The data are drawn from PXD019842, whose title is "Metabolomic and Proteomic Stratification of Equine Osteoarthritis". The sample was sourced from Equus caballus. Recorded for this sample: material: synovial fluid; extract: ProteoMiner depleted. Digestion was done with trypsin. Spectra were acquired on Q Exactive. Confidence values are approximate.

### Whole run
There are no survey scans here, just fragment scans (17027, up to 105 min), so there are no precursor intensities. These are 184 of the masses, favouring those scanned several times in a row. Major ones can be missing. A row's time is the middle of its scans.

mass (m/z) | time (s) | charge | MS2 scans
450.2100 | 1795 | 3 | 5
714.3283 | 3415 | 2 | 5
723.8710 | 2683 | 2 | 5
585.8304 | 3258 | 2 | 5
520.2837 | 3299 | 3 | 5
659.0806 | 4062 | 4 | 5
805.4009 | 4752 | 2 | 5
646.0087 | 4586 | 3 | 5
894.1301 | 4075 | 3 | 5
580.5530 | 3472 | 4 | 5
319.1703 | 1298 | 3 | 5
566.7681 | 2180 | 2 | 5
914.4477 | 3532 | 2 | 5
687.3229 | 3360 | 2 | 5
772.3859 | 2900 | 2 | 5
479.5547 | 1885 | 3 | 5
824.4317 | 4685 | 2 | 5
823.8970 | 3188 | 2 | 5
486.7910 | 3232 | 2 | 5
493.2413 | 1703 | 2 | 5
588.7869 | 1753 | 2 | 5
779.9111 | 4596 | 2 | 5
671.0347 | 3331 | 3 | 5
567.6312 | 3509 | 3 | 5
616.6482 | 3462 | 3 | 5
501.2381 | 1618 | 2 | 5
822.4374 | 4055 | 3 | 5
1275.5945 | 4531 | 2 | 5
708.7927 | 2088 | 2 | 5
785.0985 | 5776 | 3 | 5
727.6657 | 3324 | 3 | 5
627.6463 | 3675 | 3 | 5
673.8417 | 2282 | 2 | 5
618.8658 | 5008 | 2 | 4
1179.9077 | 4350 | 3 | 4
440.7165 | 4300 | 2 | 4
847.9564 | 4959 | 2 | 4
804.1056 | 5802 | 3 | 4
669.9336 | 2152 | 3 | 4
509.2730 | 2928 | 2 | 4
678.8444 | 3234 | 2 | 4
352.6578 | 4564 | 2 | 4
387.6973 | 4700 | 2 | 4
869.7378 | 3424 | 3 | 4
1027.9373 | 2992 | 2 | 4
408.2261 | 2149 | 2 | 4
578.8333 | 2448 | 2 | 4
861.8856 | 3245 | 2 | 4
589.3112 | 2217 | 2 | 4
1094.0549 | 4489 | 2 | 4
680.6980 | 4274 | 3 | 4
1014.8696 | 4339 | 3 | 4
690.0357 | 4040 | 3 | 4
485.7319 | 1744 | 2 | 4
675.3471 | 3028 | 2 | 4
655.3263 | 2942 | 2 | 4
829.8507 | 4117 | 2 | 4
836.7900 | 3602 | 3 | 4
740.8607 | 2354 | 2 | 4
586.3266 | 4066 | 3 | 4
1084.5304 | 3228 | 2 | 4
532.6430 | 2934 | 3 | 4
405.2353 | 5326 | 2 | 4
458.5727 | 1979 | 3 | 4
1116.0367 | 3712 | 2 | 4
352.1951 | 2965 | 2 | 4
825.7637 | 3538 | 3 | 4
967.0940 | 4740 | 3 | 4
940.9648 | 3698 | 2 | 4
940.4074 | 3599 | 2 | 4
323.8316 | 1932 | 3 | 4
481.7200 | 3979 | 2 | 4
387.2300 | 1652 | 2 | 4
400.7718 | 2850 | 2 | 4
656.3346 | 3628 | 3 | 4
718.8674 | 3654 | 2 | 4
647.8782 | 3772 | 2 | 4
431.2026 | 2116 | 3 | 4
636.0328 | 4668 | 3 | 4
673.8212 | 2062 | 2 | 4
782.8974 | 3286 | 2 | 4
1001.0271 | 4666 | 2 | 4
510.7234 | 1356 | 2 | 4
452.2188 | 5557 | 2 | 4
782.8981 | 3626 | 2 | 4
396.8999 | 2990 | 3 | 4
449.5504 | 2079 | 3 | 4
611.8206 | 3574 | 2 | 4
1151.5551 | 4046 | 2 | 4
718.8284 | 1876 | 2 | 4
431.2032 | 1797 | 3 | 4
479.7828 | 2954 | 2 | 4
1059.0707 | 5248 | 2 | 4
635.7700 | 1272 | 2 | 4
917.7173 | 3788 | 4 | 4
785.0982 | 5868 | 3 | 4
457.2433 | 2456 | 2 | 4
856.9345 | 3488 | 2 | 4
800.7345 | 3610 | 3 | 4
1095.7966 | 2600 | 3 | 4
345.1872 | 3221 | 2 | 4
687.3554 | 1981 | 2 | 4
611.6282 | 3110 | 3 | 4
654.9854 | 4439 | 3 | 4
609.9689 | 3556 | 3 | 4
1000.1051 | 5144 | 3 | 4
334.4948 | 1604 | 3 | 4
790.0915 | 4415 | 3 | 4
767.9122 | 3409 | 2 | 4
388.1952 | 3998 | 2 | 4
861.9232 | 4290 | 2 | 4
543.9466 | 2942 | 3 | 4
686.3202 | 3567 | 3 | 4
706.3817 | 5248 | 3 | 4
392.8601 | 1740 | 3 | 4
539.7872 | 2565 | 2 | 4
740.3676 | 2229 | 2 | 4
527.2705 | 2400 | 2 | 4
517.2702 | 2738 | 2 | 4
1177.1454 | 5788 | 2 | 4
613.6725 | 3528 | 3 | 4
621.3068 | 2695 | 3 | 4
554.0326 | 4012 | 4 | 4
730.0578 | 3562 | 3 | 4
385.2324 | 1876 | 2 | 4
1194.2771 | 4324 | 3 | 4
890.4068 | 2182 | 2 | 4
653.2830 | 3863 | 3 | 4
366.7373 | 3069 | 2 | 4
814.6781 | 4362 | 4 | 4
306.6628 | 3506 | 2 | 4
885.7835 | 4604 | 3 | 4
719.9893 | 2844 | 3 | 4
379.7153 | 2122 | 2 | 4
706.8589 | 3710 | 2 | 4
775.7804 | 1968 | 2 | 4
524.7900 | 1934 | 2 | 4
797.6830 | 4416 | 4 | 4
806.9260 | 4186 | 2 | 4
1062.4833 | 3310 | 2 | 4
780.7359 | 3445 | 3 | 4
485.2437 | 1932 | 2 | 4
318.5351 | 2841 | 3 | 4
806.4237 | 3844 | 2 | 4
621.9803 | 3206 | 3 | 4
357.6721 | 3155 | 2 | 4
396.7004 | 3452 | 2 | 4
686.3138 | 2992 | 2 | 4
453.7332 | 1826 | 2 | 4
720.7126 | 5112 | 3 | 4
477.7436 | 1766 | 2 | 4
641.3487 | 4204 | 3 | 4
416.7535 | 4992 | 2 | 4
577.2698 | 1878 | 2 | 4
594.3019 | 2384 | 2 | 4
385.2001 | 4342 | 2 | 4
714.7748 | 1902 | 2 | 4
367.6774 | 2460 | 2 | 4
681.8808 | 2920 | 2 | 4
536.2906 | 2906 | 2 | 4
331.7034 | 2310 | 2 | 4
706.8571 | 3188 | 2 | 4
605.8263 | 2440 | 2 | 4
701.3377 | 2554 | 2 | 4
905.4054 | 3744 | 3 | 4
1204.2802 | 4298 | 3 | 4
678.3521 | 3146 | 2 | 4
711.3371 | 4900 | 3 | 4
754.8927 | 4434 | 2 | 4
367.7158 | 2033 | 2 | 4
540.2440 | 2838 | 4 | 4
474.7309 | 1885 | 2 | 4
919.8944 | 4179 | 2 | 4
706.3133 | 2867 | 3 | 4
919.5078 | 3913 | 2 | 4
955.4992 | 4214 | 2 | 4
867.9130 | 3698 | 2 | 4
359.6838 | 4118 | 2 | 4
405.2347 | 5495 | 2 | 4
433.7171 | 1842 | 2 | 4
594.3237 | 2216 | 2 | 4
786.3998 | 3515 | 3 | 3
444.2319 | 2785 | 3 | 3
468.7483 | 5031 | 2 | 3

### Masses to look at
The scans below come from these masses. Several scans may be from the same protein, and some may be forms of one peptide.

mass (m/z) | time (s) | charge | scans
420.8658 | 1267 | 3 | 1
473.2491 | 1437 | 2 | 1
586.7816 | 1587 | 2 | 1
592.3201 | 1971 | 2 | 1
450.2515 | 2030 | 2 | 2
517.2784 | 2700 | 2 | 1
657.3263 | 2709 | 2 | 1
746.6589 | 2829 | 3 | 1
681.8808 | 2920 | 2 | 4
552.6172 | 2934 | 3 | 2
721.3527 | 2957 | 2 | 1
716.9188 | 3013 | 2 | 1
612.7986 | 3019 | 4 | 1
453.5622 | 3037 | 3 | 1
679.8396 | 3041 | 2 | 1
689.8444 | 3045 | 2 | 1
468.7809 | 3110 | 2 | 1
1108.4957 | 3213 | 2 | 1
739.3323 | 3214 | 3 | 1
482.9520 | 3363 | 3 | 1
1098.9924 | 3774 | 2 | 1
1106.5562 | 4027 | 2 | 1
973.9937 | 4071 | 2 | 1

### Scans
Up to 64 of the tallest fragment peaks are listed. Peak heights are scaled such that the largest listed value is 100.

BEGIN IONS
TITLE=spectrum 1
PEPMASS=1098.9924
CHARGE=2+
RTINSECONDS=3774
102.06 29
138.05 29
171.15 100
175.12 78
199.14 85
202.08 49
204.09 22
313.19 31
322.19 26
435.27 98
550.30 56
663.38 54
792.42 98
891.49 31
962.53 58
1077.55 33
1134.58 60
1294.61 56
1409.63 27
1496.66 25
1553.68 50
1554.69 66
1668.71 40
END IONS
Fragment annotation:
a2	171.15
y6	792.42
y3	435.27
b2	199.14
y1	175.12
y14 13C	1554.69
y10	1134.58
y8	962.53
y4	550.30
y11	1294.61
y5	663.38
y14	1553.68
internal-NS	202.08
y15	1668.71
y9	1077.55
b3	313.19
y7	891.49
E immonium	102.06
y12	1409.63
y2	322.19
y13	1496.66
Assignment: VVNSEDGSDC[Carbamidomethyl]GDAVELDLFR
Estimated probability: 0.99
Source protein: Fibrinogen alpha chain (FGA, A0A3Q2HTG2)

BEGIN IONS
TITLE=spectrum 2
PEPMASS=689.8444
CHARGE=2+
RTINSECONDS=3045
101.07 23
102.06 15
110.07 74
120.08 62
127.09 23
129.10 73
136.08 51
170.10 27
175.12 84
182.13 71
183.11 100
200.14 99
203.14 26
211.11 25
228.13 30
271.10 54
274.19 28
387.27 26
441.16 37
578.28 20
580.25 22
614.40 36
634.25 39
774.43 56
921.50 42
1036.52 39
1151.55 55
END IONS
Fragment annotation:
a2	200.14
y1	175.12
F immonium	120.08
y6	774.43
y9	1151.55
y7	921.50
y8	1036.52
b4-NH3	441.16
y5	614.40
b2	228.13
y2	274.19
y3	387.27
b2-NH3	211.11
a1	101.07
Assignment: QVDDFC[Carbamidomethyl]QVIVR
Estimated probability: 0.99
Source protein: Probable serine carboxypeptidase CPVL (CPVL, F6R5V4)

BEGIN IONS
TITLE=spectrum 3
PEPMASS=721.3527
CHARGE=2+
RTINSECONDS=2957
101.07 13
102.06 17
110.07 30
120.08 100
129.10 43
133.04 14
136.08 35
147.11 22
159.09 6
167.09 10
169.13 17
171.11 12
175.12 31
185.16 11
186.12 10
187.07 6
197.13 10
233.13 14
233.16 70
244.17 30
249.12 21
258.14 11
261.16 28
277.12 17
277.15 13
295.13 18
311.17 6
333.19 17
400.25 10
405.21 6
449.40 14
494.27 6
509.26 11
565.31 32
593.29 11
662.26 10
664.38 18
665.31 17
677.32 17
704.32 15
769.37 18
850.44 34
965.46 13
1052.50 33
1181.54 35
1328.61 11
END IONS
Fragment annotation:
F immonium	120.08
a2	233.16
y11	1181.54
Y immonium	136.08
y8	850.44
y10	1052.50
y5	565.31
y1	175.12
b2	261.16
internal-FE-CO	249.12
y6	664.38
E immonium	102.06
internal-FE	277.12
y9	965.46
internal-VA	171.11
y12	1328.61
internal-GE	187.07
y4	494.27
Assignment: IFESDGEVAGYVR
Estimated probability: 0.99
Source protein: Probable serine carboxypeptidase CPVL (CPVL, F6R5V4)

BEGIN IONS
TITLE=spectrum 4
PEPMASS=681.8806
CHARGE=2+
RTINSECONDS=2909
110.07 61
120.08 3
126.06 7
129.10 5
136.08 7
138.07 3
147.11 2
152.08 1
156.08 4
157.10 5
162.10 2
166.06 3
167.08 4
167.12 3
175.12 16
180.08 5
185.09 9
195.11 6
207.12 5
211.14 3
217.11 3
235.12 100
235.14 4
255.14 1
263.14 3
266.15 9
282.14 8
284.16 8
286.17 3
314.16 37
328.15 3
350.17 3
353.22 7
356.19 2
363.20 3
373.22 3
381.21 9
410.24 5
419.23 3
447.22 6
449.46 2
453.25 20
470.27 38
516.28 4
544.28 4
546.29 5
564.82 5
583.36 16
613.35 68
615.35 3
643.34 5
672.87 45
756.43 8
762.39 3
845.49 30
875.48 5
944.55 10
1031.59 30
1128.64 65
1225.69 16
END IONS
Fragment annotation:
b2	235.12
y11(2+)	613.35
y10	1128.64
H immonium	110.07
prec-H2O(2+)	672.87
y4	470.27
b3-H2O	314.16
y7	845.49
y9	1031.59
y4-NH3	453.25
y1	175.12
y11	1225.69
y5	583.36
y8	944.55
internal-PS	185.09
internal-PPSV	381.21
internal-PSV-H2O	266.15
internal-PSV	284.16
internal-PPS	282.14
Y immonium	136.08
internal-PP	195.11
internal-PSVY	447.22
internal-PS-CO	157.10
internal-PSVYV	546.29
y10(2+)	564.82
internal-PPSVYV	643.34
a2	207.12
b8-H2O	875.48
internal-PS-H2O	167.08
internal-PPSVY	544.28
internal-VY-CO	235.14
internal-LP	211.14
y3	373.22
internal-VY	263.14
b2-H2O	217.11
internal-PP-CO	167.12
internal-SVY	350.17
b7-H2O	762.39
y3-NH3	356.19
Assignment: HPPSVYVLPPTR
Estimated probability: 0.99
Source protein: Ig mu chain C region (IGHM, A0A3Q2H908)

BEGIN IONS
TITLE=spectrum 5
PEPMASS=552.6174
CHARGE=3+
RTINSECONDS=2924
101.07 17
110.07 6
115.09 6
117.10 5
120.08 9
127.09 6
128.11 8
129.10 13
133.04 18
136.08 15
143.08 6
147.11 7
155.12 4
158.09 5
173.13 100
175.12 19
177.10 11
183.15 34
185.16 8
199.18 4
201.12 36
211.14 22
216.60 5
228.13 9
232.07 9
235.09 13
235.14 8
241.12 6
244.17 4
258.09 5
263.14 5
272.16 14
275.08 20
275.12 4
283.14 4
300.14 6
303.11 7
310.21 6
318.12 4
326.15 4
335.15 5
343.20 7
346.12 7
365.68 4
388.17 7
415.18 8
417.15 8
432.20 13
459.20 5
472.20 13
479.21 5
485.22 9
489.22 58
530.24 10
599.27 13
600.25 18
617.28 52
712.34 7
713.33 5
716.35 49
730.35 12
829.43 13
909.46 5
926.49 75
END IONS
Fragment annotation:
a2	173.13
y8	926.49
y4	489.22
y6	716.35
b2	201.12
internal-LP-CO	183.15
internal-LP	211.14
internal-C[Carbamidomethyl]N	275.08
y1	175.12
C(cam) immonium	133.04
Q immonium	101.07
b3	272.16
y4-NH3	472.20
y7	829.43
y3	432.20
b7	730.35
internal-NL	228.13
internal-AC[Carbamidomethyl]	232.07
b5-H2O	485.22
y3-NH3	415.18
internal-AAC[Carbamidomethyl]N	417.15
internal-AAC[Carbamidomethyl]	303.11
internal-C[Carbamidomethyl]NL	388.17
internal-AC[Carbamidomethyl]N	346.12
b7-H2O	712.34
b4	343.20
internal-AA-CO	115.09
internal-AA	143.08
internal-PIV	310.21
y3(2+)	216.60
y1-NH3	158.09
b7-NH3	713.33
internal-AC[Carbamidomethyl]NL	459.20
internal-PC[Carbamidomethyl]	258.09
y8-NH3	909.46
y2	335.15
a3	244.17
internal-QGP	283.14
y2-NH3	318.12
Assignment: TVAAC[Carbamidomethyl]NLPIVQGPC[Carbamidomethyl]R
Estimated probability: 0.99
Source protein: Protein AMBP (AMBP, A0A5F5PEG5)

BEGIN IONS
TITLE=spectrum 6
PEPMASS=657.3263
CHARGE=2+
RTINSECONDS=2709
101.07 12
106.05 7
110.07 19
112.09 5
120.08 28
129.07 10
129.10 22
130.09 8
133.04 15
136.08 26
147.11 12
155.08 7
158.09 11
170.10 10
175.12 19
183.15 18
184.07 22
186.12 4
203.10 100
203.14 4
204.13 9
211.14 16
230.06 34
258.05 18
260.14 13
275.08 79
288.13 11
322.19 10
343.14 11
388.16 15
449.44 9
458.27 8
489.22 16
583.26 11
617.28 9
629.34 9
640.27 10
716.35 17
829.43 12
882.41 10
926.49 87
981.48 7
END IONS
Relative to scan 5, this peptide measures about 342.19 Da lighter. Shared peaks include scan 5's y1, y4, y6, y7 and y8. Moved by the same mass: scan 5's b7 to 388.16 (b3 here).
Fragment annotation:
y8	926.49
b2	275.08
y1	175.12
b2-NH3	258.05
y6	716.35
y4	489.22
b3	388.16
a1	133.04
y7	829.43
Q immonium	101.07
y1-NH3	158.09
y5	617.28
R-NH3 immonium	112.09
Assignment: C[Carbamidomethyl]NLPIVQGPC[Carbamidomethyl]R
Estimated probability: 0.99
Source protein: Protein AMBP (AMBP, A0A5F5PEG5)

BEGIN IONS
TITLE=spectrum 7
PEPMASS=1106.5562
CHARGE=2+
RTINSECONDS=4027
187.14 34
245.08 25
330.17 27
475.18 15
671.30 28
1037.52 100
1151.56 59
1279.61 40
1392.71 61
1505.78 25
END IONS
Fragment annotation:
y8	1037.52
y11	1392.71
y9	1151.56
y10	1279.61
a2	187.14
b3	330.17
internal-DE	245.08
y12	1505.78
Assignment: TLDEFTILQNPQAQYQFR
Estimated probability: 0.90
Source protein: Complement C1r subcomponent (C1R, F6Z5L1)

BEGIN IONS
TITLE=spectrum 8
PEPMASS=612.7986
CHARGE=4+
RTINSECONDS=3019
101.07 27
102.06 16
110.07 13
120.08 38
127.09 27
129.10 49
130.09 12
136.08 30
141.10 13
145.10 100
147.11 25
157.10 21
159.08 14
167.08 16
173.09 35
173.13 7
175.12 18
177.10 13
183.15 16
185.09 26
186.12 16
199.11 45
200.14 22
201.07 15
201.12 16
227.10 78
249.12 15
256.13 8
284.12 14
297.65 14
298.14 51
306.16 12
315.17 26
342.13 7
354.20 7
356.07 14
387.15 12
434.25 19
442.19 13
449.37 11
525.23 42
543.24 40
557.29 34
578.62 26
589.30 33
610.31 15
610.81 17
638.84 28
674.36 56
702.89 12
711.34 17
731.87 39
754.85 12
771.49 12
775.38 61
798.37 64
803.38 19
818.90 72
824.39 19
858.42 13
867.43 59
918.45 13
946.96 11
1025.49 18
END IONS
Fragment annotation:
a2	145.10
y14(2+)	818.90
y13(2+)	775.38
y15(2+)	867.43
y11(2+)	674.36
internal-APE	298.14
y1-H2O	129.10
internal-PEASGT	543.24
y12(2+)	731.87
b2	173.09
y9(2+)	589.30
y10(2+)	638.84
y15(3+)	578.62
y1	147.11
y3	434.25
y6-H2O	803.38
y19(2+)	1025.49
E immonium	102.06
y15-H2O(2+)	858.42
internal-PEASG	442.19
y1-NH3	130.09
internal-PSSD	387.15
internal-GTP	256.13
Assignment: TAPEASGTPSSDAVSRLEEEMRK
Estimated probability: 0.99
Source protein: Coronin (CORO1A, F6Q6X3)

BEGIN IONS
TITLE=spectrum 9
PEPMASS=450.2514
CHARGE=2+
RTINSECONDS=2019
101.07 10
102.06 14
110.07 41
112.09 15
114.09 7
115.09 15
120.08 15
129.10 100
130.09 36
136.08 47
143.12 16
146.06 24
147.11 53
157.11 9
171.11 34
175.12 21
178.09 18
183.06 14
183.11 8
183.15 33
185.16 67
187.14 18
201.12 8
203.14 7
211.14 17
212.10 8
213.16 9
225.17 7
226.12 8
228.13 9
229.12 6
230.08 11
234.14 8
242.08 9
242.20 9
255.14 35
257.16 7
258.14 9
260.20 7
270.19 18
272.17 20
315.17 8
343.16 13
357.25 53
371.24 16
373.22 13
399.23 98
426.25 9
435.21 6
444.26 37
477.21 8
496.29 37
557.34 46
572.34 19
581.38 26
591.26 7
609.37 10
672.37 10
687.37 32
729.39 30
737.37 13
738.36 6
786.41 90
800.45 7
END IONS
Fragment annotation:
y8	786.41
y5	557.34
y4	444.26
y2-NH3	255.14
b2	171.11
y7	729.39
y1	175.12
y2	272.17
a2	143.12
R-NH3 immonium	112.09
y3	373.22
b4	343.16
internal-GGD	230.08
y6	672.37
b3	228.13
y4-H2O	426.25
y1-H2O	157.11
a4	315.17
Assignment: LGGDLATPR
Estimated probability: 0.99
Source protein: Endosialin (CD248, A0A3Q2HA78)

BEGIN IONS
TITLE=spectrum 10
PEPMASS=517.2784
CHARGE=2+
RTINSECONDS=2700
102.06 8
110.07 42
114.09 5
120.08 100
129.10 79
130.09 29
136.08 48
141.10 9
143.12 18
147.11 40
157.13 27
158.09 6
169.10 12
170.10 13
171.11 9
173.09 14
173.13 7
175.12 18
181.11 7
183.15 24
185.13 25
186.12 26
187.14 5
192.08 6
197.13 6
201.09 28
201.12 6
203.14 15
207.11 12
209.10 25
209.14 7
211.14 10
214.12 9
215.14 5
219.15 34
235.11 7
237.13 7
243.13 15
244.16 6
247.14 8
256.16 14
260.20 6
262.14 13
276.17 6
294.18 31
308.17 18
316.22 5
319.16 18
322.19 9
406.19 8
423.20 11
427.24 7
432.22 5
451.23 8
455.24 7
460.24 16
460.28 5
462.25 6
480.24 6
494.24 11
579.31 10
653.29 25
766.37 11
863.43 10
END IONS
Fragment annotation:
F immonium	120.08
y1-H2O	129.10
H immonium	110.07
y1	147.11
a2	219.15
y2	294.18
y1-NH3	130.09
internal-VAH	308.17
internal-HVAD	423.20
y5	579.31
b2	247.14
b4	455.24
a4	427.24
y2-H2O	276.17
y4	480.24
Assignment: FVAHVADFK
Estimated probability: 0.98
Source protein: Galectin-3-binding protein (LGALS3BP, A0A3Q2I8H8)
Likely also present: VAPLSDEFR (2+), giving b2 171.11, y1 175.12, y2 322.19, y3 451.23, y5 653.29, y6 766.37, y7 863.43

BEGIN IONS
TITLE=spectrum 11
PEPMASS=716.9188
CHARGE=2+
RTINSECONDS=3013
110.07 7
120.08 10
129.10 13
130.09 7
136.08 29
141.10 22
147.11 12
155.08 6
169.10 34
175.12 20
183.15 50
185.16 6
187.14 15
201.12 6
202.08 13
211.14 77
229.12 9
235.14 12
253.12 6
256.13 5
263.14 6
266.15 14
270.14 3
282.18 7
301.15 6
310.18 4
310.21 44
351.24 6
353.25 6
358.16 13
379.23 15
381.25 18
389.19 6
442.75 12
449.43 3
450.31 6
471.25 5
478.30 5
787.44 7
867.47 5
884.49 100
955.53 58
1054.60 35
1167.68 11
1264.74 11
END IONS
Fragment annotation:
y8	884.49
internal-PL	211.14
y9	955.53
internal-PL-CO	183.15
internal-PLV	310.21
y10	1054.60
b2	169.10
a2	141.10
y1	175.12
internal-APLV	381.25
b4	379.23
b3	266.15
y8(2+)	442.75
y11	1167.68
y12	1264.74
y7	787.44
internal-APL	282.18
a4	351.24
internal-VT	201.12
internal-PG	155.08
a5	450.31
y8-NH3	867.47
b5	478.30
Assignment: PAPLVAPGNQVTLR
Estimated probability: 0.99
Source protein: Procollagen C-endopeptidase enhancer (PCOLCE, F6WZ69)

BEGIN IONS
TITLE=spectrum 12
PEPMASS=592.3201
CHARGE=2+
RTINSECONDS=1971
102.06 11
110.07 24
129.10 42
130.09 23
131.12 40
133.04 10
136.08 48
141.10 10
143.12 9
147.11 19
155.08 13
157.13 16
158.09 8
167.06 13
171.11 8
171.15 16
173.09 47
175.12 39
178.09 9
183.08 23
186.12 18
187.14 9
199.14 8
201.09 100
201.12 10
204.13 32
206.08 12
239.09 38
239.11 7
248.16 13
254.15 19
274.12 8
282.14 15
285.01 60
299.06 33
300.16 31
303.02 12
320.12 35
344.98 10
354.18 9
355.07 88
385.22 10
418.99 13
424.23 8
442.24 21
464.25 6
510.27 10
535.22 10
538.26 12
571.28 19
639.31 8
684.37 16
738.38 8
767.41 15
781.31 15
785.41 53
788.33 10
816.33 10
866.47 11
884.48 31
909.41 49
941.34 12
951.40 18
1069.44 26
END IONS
Fragment annotation:
b2	201.09
y7	785.41
a2	173.09
y1-H2O	129.10
y8	884.48
b3	300.16
H immonium	110.07
y1-NH3	130.09
b2-H2O	183.08
y4	442.24
y1	147.11
y5	571.28
y6	684.37
b3-H2O	282.14
y7-H2O	767.41
y2	248.16
a1	102.06
y8-H2O	866.47
y3	385.22
b10-H2O(2+)	510.27
y4-H2O	424.23
Assignment: EAVVTLEGHTK
Estimated probability: 0.99
Source protein: Coronin (CORO1A, F6Q6X3)

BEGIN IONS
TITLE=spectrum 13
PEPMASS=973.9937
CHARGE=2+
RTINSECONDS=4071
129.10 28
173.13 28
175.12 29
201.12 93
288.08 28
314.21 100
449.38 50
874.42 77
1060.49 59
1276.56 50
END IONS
Fragment annotation:
b3	314.21
b2	201.12
y8	874.42
y10	1060.49
y12	1276.56
y1	175.12
a2	173.13
Assignment: SILIMLTDGEPTEGVTDR
Estimated probability: 0.90
Source protein: Inter-alpha-trypsin inhibitor heavy chain H1 (ITIH1, A0A9L0S1S1)

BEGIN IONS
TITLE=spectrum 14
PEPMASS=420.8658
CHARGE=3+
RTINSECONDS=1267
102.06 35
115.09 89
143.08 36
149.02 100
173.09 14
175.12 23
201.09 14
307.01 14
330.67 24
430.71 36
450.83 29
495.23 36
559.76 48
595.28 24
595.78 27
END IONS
Fragment annotation:
a2	115.09
y9(2+)	559.76
y7(2+)	430.71
b2	143.08
y8(2+)	495.23
E immonium	102.06
y10(2+) 13C	595.78
y5(2+)	330.67
y10(2+)	595.28
y1	175.12
internal-AE-CO	173.09
internal-AE	201.09
Assignment: AAEEAEEARER
Estimated probability: 0.99
Source protein: Plectin (PLEC, A0A9L0RSR0)

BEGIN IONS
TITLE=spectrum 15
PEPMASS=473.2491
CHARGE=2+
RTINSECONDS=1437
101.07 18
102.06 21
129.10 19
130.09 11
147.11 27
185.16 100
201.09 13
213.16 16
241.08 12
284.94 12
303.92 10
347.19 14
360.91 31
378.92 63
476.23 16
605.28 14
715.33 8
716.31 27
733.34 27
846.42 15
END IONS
Fragment annotation:
a2	185.16
y6	733.34
y6-NH3	716.31
y1	147.11
E immonium	102.06
y1-H2O	129.10
Q immonium	101.07
y4	476.23
b2	213.16
y7	846.42
y5	605.28
y3	347.19
internal-EA	201.09
y1-NH3	130.09
y6-H2O	715.33
Assignment: VLQEEAEK
Estimated probability: 0.99
Source protein: Plectin (PLEC, A0A9L0RSR0)

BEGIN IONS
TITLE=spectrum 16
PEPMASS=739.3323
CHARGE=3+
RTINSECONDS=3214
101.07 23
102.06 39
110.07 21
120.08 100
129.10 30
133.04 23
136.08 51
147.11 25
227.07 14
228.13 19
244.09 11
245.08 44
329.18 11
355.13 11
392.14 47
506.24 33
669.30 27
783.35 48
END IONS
Fragment annotation:
F immonium	120.08
Y immonium	136.08
y6	783.35
b3	392.14
b2	245.08
a1	102.06
y4	506.24
y1-H2O	129.10
y5	669.30
y1	147.11
Q immonium	101.07
C(cam) immonium	133.04
b2-H2O	227.07
internal-NE	244.09
y3-NH3	329.18
Assignment: EDFILQNEEESVNYC[Carbamidomethyl]QAK
Estimated probability: 0.90
Source protein: Guanylate binding protein family member 6 (GBP6, A0A3Q2LTG3)

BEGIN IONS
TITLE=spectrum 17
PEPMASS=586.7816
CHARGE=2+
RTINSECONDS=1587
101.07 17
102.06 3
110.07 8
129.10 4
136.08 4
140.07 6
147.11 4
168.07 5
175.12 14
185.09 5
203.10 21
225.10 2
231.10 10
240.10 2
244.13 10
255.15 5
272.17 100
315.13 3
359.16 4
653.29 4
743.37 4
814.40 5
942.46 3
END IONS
Fragment annotation:
y2	272.17
a2	203.10
Q immonium	101.07
y1	175.12
b2	231.10
y7	814.40
y2-NH3	255.15
b3	359.16
y6	743.37
y8	942.46
E immonium	102.06
internal-QAD	315.13
Assignment: TEQADQIDPR
Estimated probability: 0.99
Source protein: Vitamin K-dependent protein C (PROC, A0A3Q2HDL4)

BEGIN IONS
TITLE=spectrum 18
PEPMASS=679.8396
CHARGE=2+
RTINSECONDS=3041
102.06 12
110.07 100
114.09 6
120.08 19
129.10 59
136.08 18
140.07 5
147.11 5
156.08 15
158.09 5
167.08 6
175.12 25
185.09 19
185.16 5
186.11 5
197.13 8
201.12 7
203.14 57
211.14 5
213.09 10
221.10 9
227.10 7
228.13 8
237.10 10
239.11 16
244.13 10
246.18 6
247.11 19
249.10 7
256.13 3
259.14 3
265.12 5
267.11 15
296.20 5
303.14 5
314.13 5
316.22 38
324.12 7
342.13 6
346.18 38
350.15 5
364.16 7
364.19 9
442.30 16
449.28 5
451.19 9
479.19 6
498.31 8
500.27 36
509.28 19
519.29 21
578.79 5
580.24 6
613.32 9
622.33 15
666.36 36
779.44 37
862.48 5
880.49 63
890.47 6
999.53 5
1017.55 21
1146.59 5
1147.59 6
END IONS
Fragment annotation:
H immonium	110.07
y8	880.49
y7	779.44
y6	666.36
y9-H2O(2+)	500.27
y1	175.12
y9	1017.55
y5	519.29
y9(2+)	509.28
F immonium	120.08
a2	185.09
internal-HT	239.11
internal-EH	267.11
y11(2+)	622.33
E immonium	102.06
internal-GSV	244.13
b2	213.09
y11-H2O(2+)	613.32
a4	451.19
internal-HT-H2O	221.10
internal-EH-H2O	249.10
internal-VT	201.12
b3-H2O	324.12
internal-PE	227.10
internal-PEH	364.16
y10 13C	1147.59
b4	479.19
b5	580.24
b3	342.13
a3	314.13
y8-H2O	862.48
y10	1146.59
y1-NH3	158.09
y9-H2O	999.53
y2-NH3	259.14
Assignment: DPEHTLFGSVTR
Estimated probability: 0.99
Source protein: Complement C1s subcomponent (C1S, A0A9L0SXE9)

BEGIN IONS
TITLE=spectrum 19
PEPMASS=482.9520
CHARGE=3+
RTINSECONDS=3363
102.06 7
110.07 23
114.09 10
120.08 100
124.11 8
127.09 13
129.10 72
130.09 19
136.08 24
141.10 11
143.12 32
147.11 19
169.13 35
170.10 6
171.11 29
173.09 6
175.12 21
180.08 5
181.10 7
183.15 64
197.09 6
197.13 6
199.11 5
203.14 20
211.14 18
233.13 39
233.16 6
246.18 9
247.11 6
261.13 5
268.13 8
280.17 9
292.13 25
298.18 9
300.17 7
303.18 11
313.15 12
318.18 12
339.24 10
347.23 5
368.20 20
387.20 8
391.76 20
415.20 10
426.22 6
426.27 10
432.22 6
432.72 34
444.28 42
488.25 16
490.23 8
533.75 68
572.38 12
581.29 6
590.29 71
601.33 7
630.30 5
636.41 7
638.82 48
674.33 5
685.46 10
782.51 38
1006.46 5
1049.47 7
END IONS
Fragment annotation:
F immonium	120.08
y1-H2O	129.10
y4	444.28
a2	233.13
y7	782.51
internal-SGF	292.13
y7(2+)	391.76
y1	147.11
y1-NH3	130.09
b5-CH4SO	488.25
y5	572.38
internal-GFI	318.18
y4-H2O	426.27
internal-PLK	339.24
y6	685.46
y2	246.18
internal-PTV	298.18
internal-PTV-H2O	280.17
internal-PLKPTV	636.41
b11(2+)	601.33
b2-CH4SO	197.13
b2	261.13
y3	347.23
Assignment: M[Oxidation]ISGFIPLKPTVK
Estimated probability: 0.99
Source protein: Alpha-2-macroglobulin (A2M, F6QAD8)

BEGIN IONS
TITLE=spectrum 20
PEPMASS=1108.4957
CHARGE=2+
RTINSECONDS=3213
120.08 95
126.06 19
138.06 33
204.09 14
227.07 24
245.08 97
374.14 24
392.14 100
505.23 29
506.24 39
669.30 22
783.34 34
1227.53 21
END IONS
Same neutral mass as scan 16, in a different charge state and at about the same time. The peaks in common include scan 16's b2, b3, y4, y5 and y6.
Fragment annotation:
b3	392.14
b2	245.08
F immonium	120.08
y4	506.24
y6	783.34
b4	505.23
b2-H2O	227.07
b3-H2O	374.14
y5	669.30
y10	1227.53
Assignment: EDFILQNEEESVNYC[Carbamidomethyl]QAK
Estimated probability: 0.90
Source protein: Guanylate binding protein family member 6 (GBP6, A0A3Q2LTG3)

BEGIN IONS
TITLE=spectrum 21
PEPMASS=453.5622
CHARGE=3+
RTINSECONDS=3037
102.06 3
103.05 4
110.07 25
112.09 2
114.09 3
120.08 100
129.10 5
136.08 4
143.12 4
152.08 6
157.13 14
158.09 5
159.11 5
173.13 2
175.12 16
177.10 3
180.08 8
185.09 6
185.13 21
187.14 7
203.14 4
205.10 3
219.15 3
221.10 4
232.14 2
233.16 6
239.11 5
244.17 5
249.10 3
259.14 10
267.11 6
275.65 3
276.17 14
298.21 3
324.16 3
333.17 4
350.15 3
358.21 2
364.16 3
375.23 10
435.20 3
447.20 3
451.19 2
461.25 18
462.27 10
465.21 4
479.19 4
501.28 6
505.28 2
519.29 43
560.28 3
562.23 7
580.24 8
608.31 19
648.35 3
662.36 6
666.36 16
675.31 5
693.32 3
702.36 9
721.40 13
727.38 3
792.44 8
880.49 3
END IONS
The same neutral mass as scan 18, in a different charge state and at about the same time. Shared peaks include scan 18's b4, b5, y1, y5, y6 and y8.
Fragment annotation:
F immonium	120.08
y5	519.29
H immonium	110.07
y1	175.12
y6	666.36
y2	276.17
y4	462.27
y3	375.23
y2-NH3	259.14
b5	580.24
b5-H2O	562.23
internal-EH	267.11
y5-H2O	501.28
a2	185.09
internal-HT	239.11
b6-H2O	675.31
y1-NH3	158.09
b4	479.19
internal-HT-H2O	221.10
internal-PEHT	465.21
internal-PEH	364.16
E immonium	102.06
b6	693.32
internal-FG	205.10
internal-EH-H2O	249.10
y8	880.49
y6-H2O	648.35
internal-FG-CO	177.10
R-NH3 immonium	112.09
y3-NH3	358.21
a4	451.19
Assignment: DPEHTLFGSVTR
Estimated probability: 0.99
Source protein: Complement C1s subcomponent (C1S, A0A9L0SXE9)

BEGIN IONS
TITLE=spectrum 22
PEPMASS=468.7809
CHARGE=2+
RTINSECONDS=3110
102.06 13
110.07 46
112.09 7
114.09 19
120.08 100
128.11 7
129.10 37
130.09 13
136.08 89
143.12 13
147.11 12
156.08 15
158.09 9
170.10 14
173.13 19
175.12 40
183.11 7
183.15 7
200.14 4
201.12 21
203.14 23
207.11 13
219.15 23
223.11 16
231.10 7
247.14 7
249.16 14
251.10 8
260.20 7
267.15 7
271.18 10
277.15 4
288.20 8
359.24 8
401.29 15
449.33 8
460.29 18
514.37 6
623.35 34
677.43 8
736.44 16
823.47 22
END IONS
Fragment annotation:
Y immonium	136.08
y1	175.12
y5	623.35
y7	823.47
b2	201.12
a2	173.13
y4	460.29
y6	736.44
y2-NH3	271.18
y1-NH3	158.09
y2	288.20
y3	359.24
b2-H2O	183.11
R-NH3 immonium	112.09
Assignment: LSIYTALR
Estimated probability: 0.99
Source protein: Plectin (PLEC, A0A9L0RSR0)

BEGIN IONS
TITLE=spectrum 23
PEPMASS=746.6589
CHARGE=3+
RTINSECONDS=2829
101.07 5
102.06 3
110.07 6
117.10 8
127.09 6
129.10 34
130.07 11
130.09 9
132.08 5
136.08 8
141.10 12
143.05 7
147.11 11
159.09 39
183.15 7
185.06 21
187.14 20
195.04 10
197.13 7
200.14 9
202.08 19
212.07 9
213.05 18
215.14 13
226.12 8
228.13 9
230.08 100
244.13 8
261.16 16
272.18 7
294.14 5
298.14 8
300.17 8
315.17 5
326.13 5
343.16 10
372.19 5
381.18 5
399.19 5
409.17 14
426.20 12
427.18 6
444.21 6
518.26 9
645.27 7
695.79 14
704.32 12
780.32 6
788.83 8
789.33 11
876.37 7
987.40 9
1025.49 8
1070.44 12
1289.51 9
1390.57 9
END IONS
Fragment annotation:
b2	230.08
W immonium	159.09
y1-H2O	129.10
internal-LT-CO	187.14
a2	202.08
b2-NH3	213.05
y2	261.16
internal-LT	215.14
b4-H2O	426.20
y6	704.32
y1	147.11
b3	343.16
internal-NL	228.13
y9-NH3	987.40
b2-H2O	212.07
y4	518.26
internal-NL-CO	200.14
y11-H2O	1289.51
y1-NH3	130.09
y2-NH3	244.13
internal-LW	300.17
y8	876.37
internal-LW-CO	272.18
internal-LT-H2O	197.13
b4-NH3	427.18
b4	444.21
b3-NH3	326.13
Q immonium	101.07
a3	315.17
y3-NH3	372.19
E immonium	102.06
Assignment: DNLTLWTSD[Carbamidomethyl]MQGDGEEQNK
Estimated probability: 0.30
Not ruled out: DNLTLWTSDM[Carbamidomethyl]QGDGEEQNK 0.30
Too few site-determining ions to place the modification firmly.
Source protein: 14-3-3 protein epsilon (YWHAE, F6XA04), if the peptide is right

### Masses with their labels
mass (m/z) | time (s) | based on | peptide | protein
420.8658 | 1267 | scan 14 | AAEEAEEARER | PLEC
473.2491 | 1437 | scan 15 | VLQEEAEK | PLEC
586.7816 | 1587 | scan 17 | TEQADQIDPR | PROC
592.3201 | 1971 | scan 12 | EAVVTLEGHTK | CORO1A
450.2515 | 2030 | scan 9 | LGGDLATPR | CD248
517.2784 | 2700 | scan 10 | FVAHVADFK | LGALS3BP
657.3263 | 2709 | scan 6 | C[Carbamidomethyl]NLPIVQGPC[Carbamidomethyl]R | AMBP
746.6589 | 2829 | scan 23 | DNLTLWTSD[Carbamidomethyl]MQGDGEEQNK (only a guess) | YWHAE, if the peptide is right
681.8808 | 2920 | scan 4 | HPPSVYVLPPTR | IGHM
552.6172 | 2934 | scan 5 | TVAAC[Carbamidomethyl]NLPIVQGPC[Carbamidomethyl]R | AMBP
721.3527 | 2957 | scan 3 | IFESDGEVAGYVR | CPVL
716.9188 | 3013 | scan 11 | PAPLVAPGNQVTLR | PCOLCE
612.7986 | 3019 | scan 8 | TAPEASGTPSSDAVSRLEEEMRK | CORO1A
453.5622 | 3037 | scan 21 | DPEHTLFGSVTR | C1S
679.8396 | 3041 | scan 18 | DPEHTLFGSVTR | C1S
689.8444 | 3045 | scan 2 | QVDDFC[Carbamidomethyl]QVIVR | CPVL
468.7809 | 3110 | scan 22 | LSIYTALR | PLEC
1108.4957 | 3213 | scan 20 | EDFILQNEEESVNYC[Carbamidomethyl]QAK | GBP6
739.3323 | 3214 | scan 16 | EDFILQNEEESVNYC[Carbamidomethyl]QAK | GBP6
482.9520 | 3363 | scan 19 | M[Oxidation]ISGFIPLKPTVK | A2M
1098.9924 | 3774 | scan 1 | VVNSEDGSDC[Carbamidomethyl]GDAVELDLFR | FGA
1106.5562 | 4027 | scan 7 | TLDEFTILQNPQAQYQFR | C1R
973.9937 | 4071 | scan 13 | SILIMLTDGEPTEGVTDR | ITIH1

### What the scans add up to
- Scans 2 and 3: 2 peptides of Probable serine carboxypeptidase CPVL (CPVL, F6R5V4). These scans cover residues 504-527 of its 557 residues.
- Scans 5 and 6: 2 peptides of Protein AMBP (AMBP, A0A5F5PEG5). These scans cover residues 283-297 of its 352 residues.
- Scans 8 and 12: 2 peptides of Coronin (CORO1A, F6Q6X3). These scans cover residues 122-132 and 382-404 of its 426 residues.
- Scans 14, 15 and 22: 3 peptides of Plectin (PLEC, A0A9L0RSR0). These scans cover residues 2319-2329, 2495-2502 and 2940-2947 of its 4777 residues.